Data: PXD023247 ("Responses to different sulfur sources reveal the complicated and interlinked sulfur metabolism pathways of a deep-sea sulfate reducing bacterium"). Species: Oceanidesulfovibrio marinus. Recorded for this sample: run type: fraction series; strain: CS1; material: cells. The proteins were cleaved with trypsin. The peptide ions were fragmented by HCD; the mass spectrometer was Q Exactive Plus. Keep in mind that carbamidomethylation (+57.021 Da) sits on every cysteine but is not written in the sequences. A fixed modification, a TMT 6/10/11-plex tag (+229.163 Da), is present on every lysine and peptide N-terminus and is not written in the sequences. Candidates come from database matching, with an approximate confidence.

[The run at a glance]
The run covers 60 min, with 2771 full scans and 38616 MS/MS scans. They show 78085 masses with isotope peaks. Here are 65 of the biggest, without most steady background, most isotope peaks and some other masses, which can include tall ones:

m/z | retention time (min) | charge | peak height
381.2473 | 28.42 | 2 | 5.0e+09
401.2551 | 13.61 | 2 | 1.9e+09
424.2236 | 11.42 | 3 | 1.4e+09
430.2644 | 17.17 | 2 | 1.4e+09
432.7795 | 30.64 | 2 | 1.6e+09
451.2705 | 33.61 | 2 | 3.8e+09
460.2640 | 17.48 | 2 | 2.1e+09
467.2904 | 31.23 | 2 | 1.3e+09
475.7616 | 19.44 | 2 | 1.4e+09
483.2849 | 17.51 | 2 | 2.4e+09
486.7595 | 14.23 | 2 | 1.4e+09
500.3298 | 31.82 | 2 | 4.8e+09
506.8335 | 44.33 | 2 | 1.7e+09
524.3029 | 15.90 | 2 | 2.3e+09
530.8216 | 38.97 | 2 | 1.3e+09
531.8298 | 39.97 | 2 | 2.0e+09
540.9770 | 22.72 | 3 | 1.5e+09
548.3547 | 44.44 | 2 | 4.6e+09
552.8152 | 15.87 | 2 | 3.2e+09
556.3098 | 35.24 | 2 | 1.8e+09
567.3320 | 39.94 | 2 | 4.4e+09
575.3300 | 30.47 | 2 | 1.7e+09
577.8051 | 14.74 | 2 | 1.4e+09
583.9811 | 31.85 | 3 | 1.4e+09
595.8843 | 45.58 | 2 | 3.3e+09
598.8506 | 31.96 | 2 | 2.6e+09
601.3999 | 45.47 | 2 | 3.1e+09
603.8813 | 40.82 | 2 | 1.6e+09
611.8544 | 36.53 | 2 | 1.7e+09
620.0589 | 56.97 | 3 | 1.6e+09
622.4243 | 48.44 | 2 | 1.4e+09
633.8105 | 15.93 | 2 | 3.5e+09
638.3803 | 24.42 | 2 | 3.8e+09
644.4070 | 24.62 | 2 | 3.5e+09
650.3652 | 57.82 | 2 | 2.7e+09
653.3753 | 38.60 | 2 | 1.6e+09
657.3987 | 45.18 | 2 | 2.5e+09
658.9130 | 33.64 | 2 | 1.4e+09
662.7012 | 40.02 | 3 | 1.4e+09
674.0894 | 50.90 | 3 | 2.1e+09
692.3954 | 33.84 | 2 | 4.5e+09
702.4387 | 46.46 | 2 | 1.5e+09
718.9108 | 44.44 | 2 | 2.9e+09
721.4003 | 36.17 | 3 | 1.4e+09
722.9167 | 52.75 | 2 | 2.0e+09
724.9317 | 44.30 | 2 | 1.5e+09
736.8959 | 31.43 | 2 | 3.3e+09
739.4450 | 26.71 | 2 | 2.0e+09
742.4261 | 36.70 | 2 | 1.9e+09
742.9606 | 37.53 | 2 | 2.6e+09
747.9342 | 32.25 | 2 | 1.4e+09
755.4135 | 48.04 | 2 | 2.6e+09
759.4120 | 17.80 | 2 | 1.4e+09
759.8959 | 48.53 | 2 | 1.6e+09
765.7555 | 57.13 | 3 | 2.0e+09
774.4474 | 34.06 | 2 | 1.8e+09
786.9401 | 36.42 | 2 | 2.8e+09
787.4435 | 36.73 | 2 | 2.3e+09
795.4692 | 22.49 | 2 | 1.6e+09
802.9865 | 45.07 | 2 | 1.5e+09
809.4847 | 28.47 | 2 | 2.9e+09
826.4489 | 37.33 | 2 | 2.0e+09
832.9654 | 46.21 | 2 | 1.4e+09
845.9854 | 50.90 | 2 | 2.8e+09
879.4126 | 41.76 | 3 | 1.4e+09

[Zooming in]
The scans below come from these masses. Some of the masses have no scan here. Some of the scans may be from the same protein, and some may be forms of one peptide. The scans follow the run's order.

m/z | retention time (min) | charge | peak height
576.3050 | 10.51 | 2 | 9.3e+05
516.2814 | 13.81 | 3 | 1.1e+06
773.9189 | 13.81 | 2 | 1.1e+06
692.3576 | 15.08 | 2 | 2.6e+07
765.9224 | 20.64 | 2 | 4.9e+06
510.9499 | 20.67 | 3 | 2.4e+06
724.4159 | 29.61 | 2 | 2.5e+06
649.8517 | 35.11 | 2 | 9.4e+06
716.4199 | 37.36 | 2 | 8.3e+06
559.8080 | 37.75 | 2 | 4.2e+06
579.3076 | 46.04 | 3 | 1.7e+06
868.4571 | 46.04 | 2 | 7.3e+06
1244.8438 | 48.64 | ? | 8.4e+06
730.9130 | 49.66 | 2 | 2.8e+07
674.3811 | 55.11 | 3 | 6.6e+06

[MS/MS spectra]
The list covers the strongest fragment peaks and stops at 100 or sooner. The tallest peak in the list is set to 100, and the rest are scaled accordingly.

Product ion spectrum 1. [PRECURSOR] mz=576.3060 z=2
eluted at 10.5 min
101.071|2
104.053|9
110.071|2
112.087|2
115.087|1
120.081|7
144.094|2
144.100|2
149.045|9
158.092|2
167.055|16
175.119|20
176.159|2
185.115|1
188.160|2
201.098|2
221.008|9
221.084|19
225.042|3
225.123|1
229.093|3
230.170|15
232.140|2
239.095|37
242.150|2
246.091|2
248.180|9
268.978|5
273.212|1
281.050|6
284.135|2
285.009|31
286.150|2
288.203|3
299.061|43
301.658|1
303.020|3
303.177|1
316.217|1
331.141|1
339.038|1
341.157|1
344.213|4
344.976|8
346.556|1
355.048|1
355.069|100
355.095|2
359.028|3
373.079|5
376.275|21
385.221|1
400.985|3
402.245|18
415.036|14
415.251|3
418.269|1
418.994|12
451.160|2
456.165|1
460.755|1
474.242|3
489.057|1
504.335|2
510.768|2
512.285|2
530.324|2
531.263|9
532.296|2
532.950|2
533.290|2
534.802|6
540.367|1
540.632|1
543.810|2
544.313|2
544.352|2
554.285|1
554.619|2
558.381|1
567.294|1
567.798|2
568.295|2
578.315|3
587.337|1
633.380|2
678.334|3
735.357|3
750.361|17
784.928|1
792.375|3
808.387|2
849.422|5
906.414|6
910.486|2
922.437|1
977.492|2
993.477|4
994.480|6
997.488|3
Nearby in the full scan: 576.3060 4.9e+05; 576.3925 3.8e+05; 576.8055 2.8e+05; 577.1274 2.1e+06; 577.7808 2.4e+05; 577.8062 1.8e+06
Rank 1: NAYGDVQR (prob. 90%)
Labelled peaks: 101.071 is imm Q, 112.087 is imm R-NH3, 158.092 is y1-NH3, 175.119 is y1, 230.170 is tag ion, 286.150 is y2-NH3, 303.177 is y2, 316.217 is a1, 344.213 is b1, 385.221 is y3-NH3, 402.245 is y3, 415.251 is b2, 567.294 is parent-H2O²⁺, 567.798 is parent-NH3²⁺, 568.295 is parent-NH3²⁺ iso1, 578.315 is b3, 750.361 is b5, 808.387 is y7, 849.422 is b6, 977.492 is b7

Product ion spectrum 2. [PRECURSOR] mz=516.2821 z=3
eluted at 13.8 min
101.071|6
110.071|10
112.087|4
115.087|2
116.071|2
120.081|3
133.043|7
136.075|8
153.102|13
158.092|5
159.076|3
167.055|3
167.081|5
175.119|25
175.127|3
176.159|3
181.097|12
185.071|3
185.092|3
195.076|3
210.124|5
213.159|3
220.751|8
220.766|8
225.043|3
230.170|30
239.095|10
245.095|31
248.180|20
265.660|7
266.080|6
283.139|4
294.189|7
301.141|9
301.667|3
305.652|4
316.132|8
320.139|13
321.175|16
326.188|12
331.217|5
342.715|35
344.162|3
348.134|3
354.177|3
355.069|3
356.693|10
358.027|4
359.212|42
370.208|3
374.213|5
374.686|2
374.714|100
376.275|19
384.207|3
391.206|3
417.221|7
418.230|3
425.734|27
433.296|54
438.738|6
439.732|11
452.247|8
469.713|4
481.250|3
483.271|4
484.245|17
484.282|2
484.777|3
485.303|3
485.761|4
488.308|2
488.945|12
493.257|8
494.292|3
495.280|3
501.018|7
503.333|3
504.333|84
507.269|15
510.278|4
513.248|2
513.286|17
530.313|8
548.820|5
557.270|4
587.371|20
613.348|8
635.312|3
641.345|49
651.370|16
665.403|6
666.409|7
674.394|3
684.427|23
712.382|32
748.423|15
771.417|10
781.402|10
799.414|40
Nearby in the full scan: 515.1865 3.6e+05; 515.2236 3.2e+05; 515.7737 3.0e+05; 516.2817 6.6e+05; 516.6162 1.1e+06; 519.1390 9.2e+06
Rank 1: EPGQASPM[Oxidation]AGK (prob. 99%)
Labelled peaks: 101.071 is imm Q, 159.076 is int AS, 167.081 is int SP-H2O, 185.092 is int SP, 230.170 is tag ion, 245.095 is int PM[Oxidation], 283.139 is int PGQ, 294.189 is y4-CH4SO²⁺, 316.132 is int PM[Oxidation]A, 326.188 is y4²⁺, 331.217 is a1, 342.715 is y5-CH4SO²⁺, 354.177 is int PGQA, 359.212 is b1, 374.714 is y5²⁺, 376.275 is y1, 418.230 is y6²⁺, 433.296 is y2, 495.280 is b3-H2O, 504.333 is y3, 510.278 is parent-H2O³⁺, 513.286 is b3, 587.371 is y4-CH4SO, 613.348 is a4, 641.345 is b4, 651.370 is y4, 684.427 is y5-CH4SO, 712.382 is b5, 748.423 is y5, 771.417 is a6, 781.402 is b6-H2O, 799.414 is b6

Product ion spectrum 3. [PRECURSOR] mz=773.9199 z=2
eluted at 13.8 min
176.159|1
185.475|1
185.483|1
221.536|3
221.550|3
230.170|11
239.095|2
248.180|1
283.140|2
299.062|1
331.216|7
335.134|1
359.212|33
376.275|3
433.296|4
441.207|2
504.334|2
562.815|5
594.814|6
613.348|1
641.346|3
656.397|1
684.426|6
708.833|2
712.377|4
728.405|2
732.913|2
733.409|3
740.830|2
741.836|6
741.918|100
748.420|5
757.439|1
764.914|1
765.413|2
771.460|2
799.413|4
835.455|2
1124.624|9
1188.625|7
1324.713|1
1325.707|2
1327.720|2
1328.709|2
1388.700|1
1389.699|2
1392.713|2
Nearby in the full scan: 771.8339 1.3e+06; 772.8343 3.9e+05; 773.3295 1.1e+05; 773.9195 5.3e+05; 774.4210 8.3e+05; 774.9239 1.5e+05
Same neutral mass as scan 2, in a different charge state and at about the same time. Shared peaks include that scan's b1, b4, b5, b6, y1, y2, y3 and y5.
Rank 1: EPGQASPM[Oxidation]AGK (prob. 99%)
Labelled peaks: 230.170 is tag ion, 283.140 is int PGQ, 331.216 is a1, 359.212 is b1, 376.275 is y1, 433.296 is y2, 441.207 is int PGQAS, 504.334 is y3, 562.815 is y10-CH4SO²⁺, 594.814 is y10²⁺, 613.348 is a4, 641.346 is b4, 684.426 is y5-CH4SO, 712.377 is b5, 741.918 is parent-CH4SO²⁺, 748.420 is y5, 764.914 is parent-H2O²⁺, 765.413 is parent-H2O²⁺ iso1, 771.460 is y6-CH4SO, 799.413 is b6, 835.455 is y6, 1124.624 is y10-CH4SO, 1188.625 is y10

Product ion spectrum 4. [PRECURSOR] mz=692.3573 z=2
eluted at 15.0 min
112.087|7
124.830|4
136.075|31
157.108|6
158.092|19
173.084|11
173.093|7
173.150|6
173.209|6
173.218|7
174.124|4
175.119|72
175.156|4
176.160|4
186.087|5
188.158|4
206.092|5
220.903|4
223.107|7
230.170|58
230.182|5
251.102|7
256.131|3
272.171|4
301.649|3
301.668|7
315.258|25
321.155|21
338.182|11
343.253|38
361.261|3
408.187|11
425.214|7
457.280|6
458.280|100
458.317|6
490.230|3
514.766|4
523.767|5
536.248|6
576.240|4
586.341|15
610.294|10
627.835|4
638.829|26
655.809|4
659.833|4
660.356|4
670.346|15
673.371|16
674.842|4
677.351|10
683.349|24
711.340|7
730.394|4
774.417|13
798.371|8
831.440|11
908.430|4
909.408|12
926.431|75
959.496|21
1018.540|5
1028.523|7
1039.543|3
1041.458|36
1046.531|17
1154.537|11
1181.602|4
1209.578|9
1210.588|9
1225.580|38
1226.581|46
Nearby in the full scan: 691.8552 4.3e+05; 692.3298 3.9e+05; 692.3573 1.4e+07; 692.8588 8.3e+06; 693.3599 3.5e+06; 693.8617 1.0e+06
Rank 1: LDQSTGQSYR (prob. 99%)
Labelled peaks: 112.087 is imm R-NH3, 136.075 is imm Y, 157.108 is y1-H2O, 158.092 is y1-NH3, 175.119 is y1, 186.087 is int GQ, 223.107 is int SY-CO, 230.170 is tag ion, 251.102 is int SY, 315.258 is a1, 321.155 is y2-NH3, 338.182 is y2, 343.253 is b1, 408.187 is y3-NH3, 425.214 is y3, 458.280 is b2, 536.248 is y4-NH3, 586.341 is b3, 610.294 is y5, 673.371 is b4, 683.349 is parent-H2O²⁺, 711.340 is y6, 774.417 is b5, 798.371 is y7, 831.440 is b6, 909.408 is y8-NH3, 926.431 is y8, 959.496 is b7, 1018.540 is a8, 1028.523 is b8-H2O, 1041.458 is y9, 1046.531 is b8

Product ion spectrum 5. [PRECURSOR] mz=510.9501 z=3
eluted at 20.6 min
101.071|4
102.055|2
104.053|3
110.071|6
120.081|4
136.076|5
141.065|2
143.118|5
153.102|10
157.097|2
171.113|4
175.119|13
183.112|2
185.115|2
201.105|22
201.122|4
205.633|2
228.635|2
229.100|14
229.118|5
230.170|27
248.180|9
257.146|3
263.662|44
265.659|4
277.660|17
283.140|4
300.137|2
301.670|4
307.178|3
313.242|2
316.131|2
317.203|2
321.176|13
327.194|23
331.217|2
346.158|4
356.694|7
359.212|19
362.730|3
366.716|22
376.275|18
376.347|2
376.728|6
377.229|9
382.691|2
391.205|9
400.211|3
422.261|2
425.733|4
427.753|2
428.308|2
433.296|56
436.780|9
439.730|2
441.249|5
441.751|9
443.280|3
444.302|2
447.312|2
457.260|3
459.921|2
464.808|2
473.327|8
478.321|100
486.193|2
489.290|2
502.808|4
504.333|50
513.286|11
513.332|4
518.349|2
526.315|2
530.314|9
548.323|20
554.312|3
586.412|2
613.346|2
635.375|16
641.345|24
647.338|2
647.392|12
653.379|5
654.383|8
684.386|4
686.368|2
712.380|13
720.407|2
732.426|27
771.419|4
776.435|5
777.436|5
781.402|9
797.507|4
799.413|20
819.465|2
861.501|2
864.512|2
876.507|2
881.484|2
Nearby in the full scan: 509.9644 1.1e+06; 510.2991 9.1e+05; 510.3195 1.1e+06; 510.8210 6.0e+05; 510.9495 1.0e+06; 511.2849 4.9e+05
Compared with scan 2, the neutral mass is about 16.00 Da lighter. Shared peaks include that scan's b1, b3, b4, b5, b6, y1, y2 and y3. Moved by the same mass, divided by the ion's charge: that scan's y4 to 635.375, y5 to 732.426, y5²⁺ to 366.716.
Rank 1: EPGQASPMAGK (prob. 99%)
Labelled peaks: 101.071 is imm Q, 102.055 is imm E, 104.053 is imm M, 230.170 is tag ion, 283.140 is int PGQ, 300.137 is int PMA, 316.131 is int SPM, 331.217 is a1, 359.212 is b1, 366.716 is y5²⁺, 376.275 is y1, 433.296 is y2, 504.333 is y3, 513.286 is b3, 613.346 is a4, 635.375 is y4, 641.345 is b4, 684.386 is a5, 712.380 is b5, 732.426 is y5, 771.419 is a6, 781.402 is b6-H2O, 799.413 is b6, 819.465 is y6

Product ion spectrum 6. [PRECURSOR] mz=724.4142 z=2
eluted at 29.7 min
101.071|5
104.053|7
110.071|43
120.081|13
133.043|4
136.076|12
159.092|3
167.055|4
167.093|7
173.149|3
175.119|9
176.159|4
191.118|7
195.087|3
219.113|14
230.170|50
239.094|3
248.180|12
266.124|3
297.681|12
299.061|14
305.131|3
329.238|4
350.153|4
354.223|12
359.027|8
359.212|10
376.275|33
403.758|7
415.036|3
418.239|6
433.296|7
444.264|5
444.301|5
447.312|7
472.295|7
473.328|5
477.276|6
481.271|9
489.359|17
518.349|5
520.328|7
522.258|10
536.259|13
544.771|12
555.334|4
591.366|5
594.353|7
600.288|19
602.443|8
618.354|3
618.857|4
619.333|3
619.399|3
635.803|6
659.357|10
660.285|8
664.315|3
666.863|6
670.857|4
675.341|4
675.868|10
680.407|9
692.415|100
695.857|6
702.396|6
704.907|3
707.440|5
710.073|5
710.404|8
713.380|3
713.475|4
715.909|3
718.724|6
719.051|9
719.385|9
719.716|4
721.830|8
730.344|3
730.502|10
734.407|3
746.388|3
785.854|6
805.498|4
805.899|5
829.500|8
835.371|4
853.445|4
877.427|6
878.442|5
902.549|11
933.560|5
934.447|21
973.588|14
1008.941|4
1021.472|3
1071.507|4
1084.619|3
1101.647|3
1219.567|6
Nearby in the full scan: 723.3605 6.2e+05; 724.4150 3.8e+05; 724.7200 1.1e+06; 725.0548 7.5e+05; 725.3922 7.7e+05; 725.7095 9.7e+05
Rank 1: EIM[Oxidation]PELNK (prob. 85%)
Labelled peaks: 104.053 is imm M, 230.170 is tag ion, 359.212 is b1, 376.275 is y1, 444.301 is a2, 472.295 is b2, 555.334 is b3-CH4SO, 619.333 is b3, 692.415 is parent-CH4SO²⁺, 829.500 is y5

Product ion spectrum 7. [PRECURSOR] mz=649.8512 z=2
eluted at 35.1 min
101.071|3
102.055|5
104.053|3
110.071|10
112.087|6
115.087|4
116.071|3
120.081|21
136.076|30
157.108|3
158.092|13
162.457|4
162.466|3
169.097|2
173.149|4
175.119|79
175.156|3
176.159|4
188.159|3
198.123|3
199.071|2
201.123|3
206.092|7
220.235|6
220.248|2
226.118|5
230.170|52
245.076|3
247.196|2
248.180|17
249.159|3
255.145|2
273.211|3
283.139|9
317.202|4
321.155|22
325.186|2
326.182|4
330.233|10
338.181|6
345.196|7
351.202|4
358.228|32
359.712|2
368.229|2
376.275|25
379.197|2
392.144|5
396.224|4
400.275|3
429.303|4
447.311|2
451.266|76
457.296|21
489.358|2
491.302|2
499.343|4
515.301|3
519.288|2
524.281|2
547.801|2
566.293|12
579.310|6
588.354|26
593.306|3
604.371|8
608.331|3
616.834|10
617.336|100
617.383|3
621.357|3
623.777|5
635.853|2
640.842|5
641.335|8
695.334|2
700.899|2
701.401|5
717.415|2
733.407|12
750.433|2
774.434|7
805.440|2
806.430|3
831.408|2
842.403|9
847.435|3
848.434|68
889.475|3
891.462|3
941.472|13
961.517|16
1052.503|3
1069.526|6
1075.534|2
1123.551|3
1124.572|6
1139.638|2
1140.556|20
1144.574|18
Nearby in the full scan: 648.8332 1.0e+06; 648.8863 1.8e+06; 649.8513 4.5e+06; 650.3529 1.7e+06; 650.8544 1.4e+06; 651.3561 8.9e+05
Rank 1: QVFEDIYR (prob. 99%)
Labelled peaks: 101.071 is imm Q, 102.055 is imm E, 112.087 is imm R-NH3, 120.081 is imm F, 136.076 is imm Y, 157.108 is y1-H2O, 158.092 is y1-NH3, 175.119 is y1, 230.170 is tag ion, 245.076 is int ED, 321.155 is y2-NH3, 330.233 is a1, 338.181 is y2, 358.228 is b1, 392.144 is int FED, 429.303 is a2, 451.266 is y3, 457.296 is b2, 566.293 is y4, 640.842 is parent-H2O²⁺, 641.335 is parent-NH3²⁺, 695.334 is y5, 733.407 is b4, 831.408 is b5-NH3, 842.403 is y6, 848.434 is b5, 941.472 is y7, 961.517 is b6, 1124.572 is b7

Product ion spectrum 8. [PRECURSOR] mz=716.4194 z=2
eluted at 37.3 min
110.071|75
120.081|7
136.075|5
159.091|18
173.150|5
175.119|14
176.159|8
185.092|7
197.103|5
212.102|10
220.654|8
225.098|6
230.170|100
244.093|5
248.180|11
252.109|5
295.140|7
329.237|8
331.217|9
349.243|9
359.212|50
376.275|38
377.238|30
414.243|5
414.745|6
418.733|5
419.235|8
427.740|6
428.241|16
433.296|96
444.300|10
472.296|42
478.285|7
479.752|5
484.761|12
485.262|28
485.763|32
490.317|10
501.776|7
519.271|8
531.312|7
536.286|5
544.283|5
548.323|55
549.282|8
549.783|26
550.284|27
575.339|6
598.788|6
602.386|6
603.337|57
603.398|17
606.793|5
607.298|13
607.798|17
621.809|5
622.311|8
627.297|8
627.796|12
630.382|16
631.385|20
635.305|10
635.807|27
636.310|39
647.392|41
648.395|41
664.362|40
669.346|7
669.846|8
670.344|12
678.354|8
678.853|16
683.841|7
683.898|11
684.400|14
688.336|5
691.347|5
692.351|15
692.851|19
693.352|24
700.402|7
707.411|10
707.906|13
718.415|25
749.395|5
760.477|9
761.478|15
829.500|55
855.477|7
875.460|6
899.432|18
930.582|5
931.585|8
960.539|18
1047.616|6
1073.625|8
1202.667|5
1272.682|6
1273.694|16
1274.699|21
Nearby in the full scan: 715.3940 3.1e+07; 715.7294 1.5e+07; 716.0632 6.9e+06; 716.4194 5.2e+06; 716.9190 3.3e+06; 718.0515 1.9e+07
Against scan 6, this peptide measures about 15.99 Da lighter. The peaks in common include that scan's b1, b2, y1 and y5. Moved by the same mass: that scan's b3 to 603.337.
Rank 1: EIMPELNK (prob. 99%)
Labelled peaks: 230.170 is tag ion, 331.217 is a1, 359.212 is b1, 376.275 is y1, 444.300 is a2, 472.296 is b2, 490.317 is y2, 575.339 is a3, 603.337 is b3, 603.398 is y3, 707.411 is parent-H2O²⁺, 707.906 is parent-NH3²⁺, 829.500 is y5, 960.539 is y6, 1073.625 is y7

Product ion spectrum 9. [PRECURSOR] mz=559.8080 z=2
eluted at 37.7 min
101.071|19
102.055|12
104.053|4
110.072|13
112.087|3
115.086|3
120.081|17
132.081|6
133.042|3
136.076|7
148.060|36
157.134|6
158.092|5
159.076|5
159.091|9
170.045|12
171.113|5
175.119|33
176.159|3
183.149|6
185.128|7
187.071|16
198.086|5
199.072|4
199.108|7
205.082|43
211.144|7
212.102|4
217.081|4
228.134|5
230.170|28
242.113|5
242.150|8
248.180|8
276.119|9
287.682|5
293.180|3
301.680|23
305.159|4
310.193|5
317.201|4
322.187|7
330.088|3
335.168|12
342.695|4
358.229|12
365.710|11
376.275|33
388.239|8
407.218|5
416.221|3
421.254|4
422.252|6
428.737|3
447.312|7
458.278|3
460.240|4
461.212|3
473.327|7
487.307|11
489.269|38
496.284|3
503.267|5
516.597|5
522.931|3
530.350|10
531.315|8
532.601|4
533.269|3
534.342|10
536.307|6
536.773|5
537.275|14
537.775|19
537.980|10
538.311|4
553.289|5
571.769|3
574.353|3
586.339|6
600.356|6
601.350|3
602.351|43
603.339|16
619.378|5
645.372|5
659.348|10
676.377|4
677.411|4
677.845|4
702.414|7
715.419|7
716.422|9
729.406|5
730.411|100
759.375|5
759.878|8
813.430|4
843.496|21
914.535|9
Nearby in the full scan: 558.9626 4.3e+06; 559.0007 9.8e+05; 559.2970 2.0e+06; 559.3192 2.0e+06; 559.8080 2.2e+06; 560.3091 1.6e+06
Rank 1: QMLQLAGE (prob. 99%)
Labelled peaks: 101.071 is imm Q, 102.055 is imm E, 104.053 is imm M, 148.060 is y1, 187.071 is y2-H2O, 205.082 is y2, 230.170 is tag ion, 242.150 is int LAG, 276.119 is y3, 358.229 is b1, 489.269 is b2, 574.353 is a3, 602.351 is b3, 702.414 is a4, 730.411 is b4, 843.496 is b5, 914.535 is b6

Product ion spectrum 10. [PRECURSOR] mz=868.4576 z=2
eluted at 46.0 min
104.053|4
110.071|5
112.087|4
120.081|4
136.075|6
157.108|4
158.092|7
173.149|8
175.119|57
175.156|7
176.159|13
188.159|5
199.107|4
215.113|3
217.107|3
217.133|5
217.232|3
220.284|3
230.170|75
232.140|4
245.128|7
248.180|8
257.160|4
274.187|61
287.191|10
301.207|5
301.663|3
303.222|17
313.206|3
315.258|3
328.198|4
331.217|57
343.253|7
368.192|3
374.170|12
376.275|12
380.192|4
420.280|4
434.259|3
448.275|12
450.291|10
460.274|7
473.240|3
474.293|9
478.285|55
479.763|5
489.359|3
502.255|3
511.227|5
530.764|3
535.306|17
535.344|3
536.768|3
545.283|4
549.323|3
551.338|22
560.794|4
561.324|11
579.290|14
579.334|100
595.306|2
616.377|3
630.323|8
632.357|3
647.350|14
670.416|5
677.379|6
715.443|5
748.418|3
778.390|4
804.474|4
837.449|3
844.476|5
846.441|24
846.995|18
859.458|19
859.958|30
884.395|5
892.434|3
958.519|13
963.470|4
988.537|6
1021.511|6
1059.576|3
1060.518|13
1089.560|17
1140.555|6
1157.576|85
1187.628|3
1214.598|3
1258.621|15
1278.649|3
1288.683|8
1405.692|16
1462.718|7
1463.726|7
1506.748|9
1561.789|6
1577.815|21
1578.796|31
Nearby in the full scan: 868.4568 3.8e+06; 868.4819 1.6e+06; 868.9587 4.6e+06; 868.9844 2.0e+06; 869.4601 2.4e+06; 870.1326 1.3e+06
Rank 1: TFTPPANMPFEVR (prob. 99%)
Labelled peaks: 104.053 is imm M, 112.087 is imm R-NH3, 120.081 is imm F, 157.108 is y1-H2O, 158.092 is y1-NH3, 175.119 is y1, 199.107 is int TP, 217.133 is int PF-CO, 230.170 is tag ion, 245.128 is int PF, 257.160 is y2-NH3, 274.187 is y2, 303.222 is a1, 331.217 is b1, 374.170 is int PFE, 380.192 is int PPAN, 450.291 is a2, 460.274 is b2-H2O, 473.240 is int PFEV, 478.285 is b2, 530.764 is y9²⁺, 551.338 is a3, 561.324 is b3-H2O, 579.290 is y10²⁺, 579.334 is b3, 630.323 is y5-NH3, 647.350 is y5, 778.390 is y6, 844.476 is b6, 892.434 is y7, 958.519 is b7, 963.470 is y8, 1060.518 is y9, 1089.560 is b8, 1140.555 is y10-NH3, 1157.576 is y10, 1258.621 is y11, 1405.692 is y12, 1462.718 is b11, 1463.726 is b11 iso1, 1561.789 is b12

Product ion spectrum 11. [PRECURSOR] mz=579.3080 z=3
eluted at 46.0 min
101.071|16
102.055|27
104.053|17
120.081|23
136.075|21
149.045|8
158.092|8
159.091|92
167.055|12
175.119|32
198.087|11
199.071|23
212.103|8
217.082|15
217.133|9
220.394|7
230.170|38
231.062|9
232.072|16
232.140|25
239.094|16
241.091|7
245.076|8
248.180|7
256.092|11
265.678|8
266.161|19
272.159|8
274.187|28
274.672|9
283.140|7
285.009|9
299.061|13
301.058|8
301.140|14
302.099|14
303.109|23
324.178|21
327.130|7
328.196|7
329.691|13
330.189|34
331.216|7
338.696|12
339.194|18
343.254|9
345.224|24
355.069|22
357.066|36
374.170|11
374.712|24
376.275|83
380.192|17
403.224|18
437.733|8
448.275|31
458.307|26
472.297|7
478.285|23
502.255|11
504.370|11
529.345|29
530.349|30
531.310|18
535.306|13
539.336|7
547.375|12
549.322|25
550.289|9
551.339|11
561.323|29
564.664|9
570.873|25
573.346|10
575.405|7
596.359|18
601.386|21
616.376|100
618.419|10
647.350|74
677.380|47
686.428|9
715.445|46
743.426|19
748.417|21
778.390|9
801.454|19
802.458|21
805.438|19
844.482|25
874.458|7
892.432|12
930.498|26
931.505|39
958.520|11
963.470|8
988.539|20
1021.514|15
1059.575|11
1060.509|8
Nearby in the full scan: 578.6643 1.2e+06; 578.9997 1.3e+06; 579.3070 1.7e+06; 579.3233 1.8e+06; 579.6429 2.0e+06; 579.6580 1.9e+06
The same neutral mass as scan 10, at another charge and at about the same time. Shared peaks include scan 10's b6, b7, y1, y2, y5, y6, y7 and y8.
Rank 1: TFTPPANMPFEVR (prob. 99%)
Labelled peaks: 102.055 is imm E, 104.053 is imm M, 120.081 is imm F, 158.092 is y1-NH3, 175.119 is y1, 230.170 is tag ion, 274.187 is y2, 324.178 is y5²⁺, 331.216 is b1, 403.224 is y3, 478.285 is b2, 551.339 is a3, 561.323 is b3-H2O, 647.350 is y5, 778.390 is y6, 844.482 is b6, 892.432 is y7, 958.520 is b7, 963.470 is y8

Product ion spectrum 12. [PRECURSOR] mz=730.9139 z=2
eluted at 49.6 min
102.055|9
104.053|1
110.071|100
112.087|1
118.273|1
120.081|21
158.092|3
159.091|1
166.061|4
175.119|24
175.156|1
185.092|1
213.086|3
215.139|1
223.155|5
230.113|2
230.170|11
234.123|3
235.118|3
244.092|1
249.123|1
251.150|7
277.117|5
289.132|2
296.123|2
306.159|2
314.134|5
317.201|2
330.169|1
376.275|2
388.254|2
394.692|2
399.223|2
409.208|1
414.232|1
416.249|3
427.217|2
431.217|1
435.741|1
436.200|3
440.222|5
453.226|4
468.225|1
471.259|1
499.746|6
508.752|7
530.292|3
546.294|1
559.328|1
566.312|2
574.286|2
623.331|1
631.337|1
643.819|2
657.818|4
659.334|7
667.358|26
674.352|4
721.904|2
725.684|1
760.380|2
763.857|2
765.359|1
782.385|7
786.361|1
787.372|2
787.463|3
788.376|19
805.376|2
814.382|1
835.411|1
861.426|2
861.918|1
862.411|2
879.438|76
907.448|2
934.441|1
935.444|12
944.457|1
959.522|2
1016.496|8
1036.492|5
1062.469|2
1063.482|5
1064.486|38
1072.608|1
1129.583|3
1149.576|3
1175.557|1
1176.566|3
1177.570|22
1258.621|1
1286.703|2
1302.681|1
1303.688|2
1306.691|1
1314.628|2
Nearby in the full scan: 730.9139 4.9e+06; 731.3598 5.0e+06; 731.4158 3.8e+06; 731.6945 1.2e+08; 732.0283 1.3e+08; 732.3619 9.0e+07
Rank 1: SLEDLTALVDR (prob. 40%)
Labelled peaks: 102.055 is imm E, 112.087 is imm R-NH3, 158.092 is y1-NH3, 175.119 is y1, 230.170 is tag ion, 317.201 is b1, 559.328 is b3, 674.352 is b4, 721.904 is parent-H2O²⁺, 787.463 is y7, 959.522 is b7, 1072.608 is b8, 1286.703 is b10

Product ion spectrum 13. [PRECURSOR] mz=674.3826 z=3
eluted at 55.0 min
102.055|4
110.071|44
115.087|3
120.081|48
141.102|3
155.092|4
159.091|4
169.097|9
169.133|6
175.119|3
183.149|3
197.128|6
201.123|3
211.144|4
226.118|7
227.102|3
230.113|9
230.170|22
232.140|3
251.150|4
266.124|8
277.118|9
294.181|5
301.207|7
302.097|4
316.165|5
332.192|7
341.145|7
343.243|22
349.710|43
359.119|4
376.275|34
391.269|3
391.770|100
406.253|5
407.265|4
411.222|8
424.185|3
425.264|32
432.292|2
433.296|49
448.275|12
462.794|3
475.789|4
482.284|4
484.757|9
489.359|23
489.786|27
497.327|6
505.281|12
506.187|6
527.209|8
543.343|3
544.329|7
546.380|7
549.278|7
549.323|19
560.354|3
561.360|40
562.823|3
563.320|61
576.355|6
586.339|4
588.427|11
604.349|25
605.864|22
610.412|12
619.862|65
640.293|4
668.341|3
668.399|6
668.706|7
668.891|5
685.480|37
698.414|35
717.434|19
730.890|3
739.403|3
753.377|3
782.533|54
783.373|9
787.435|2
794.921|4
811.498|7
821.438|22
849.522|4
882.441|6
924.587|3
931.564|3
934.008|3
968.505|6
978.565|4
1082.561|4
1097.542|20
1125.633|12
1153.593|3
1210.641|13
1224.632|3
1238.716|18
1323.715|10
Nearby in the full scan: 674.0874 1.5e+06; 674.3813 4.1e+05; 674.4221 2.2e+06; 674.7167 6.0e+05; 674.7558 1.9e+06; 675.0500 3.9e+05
Rank 1: AFPEFFELIHQGK (prob. 99%)
Labelled peaks: 102.055 is imm E, 110.071 is imm H, 120.081 is imm F, 230.170 is tag ion, 301.207 is b1, 349.710 is y4²⁺, 376.275 is y1, 406.253 is y5²⁺, 424.185 is int EFF, 433.296 is y2, 448.275 is b2, 462.794 is y6²⁺, 543.343 is y3-H2O, 544.329 is y3-NH3, 561.360 is y3, 668.706 is parent-NH3³⁺, 698.414 is y4, 730.890 is b10²⁺, 787.435 is y11²⁺, 794.921 is b11²⁺, 811.498 is y5, 821.438 is b5, 924.587 is y6, 968.505 is b6, 1097.542 is b7, 1210.641 is b8, 1323.715 is b9

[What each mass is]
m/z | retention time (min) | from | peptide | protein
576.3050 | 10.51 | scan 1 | NAYGDVQR | HTH merR-type domain-containing protein (A0A6P1ZL34)
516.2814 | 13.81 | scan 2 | EPGQASPM[Oxidation]AGK | Molecular chaperone DnaJ (A0A6P1ZF65)
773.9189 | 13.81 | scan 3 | EPGQASPM[Oxidation]AGK | Molecular chaperone DnaJ (A0A6P1ZF65)
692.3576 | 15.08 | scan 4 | LDQSTGQSYR | HTH merR-type domain-containing protein (A0A6P1ZL34)
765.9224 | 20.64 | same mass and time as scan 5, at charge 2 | EPGQASPMAGK | Molecular chaperone DnaJ (A0A6P1ZF65)
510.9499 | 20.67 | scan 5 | EPGQASPMAGK | Molecular chaperone DnaJ (A0A6P1ZF65)
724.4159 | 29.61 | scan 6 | EIM[Oxidation]PELNK | HTH merR-type domain-containing protein (A0A6P1ZL34)
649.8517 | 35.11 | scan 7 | QVFEDIYR | Molecular chaperone DnaJ (A0A6P1ZF65)
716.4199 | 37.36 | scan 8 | EIMPELNK | HTH merR-type domain-containing protein (A0A6P1ZL34)
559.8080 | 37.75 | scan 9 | QMLQLAGE | HTH merR-type domain-containing protein (A0A6P1ZL34)
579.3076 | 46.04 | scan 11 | TFTPPANMPFEVR | HTH merR-type domain-containing protein (A0A6P1ZL34)
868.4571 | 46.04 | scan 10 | TFTPPANMPFEVR | HTH merR-type domain-containing protein (A0A6P1ZL34)
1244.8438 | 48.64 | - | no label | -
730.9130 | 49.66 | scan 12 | SLEDLTALVDR (only a guess) | HTH merR-type domain-containing protein (A0A6P1ZL34), if the peptide is right
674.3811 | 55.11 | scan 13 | AFPEFFELIHQGK | HTH merR-type domain-containing protein (A0A6P1ZL34)

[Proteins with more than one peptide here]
- Scans 1, 4, 6, 8, 9, 10, 11 and 13: 6 peptides of HTH merR-type domain-containing protein (DQK91_03845, A0A6P1ZL34). These scans cover residues 28-40, 74-81, 220-227, 371-383, 402-411 and 449-456 of its 456 residues. Scan 12 may belong here too.
- Scans 2, 3, 5 and 7: 2 peptides of Molecular chaperone DnaJ (DQK91_11730, A0A6P1ZF65). These scans cover residues 133-140 and 149-159 of its 274 residues.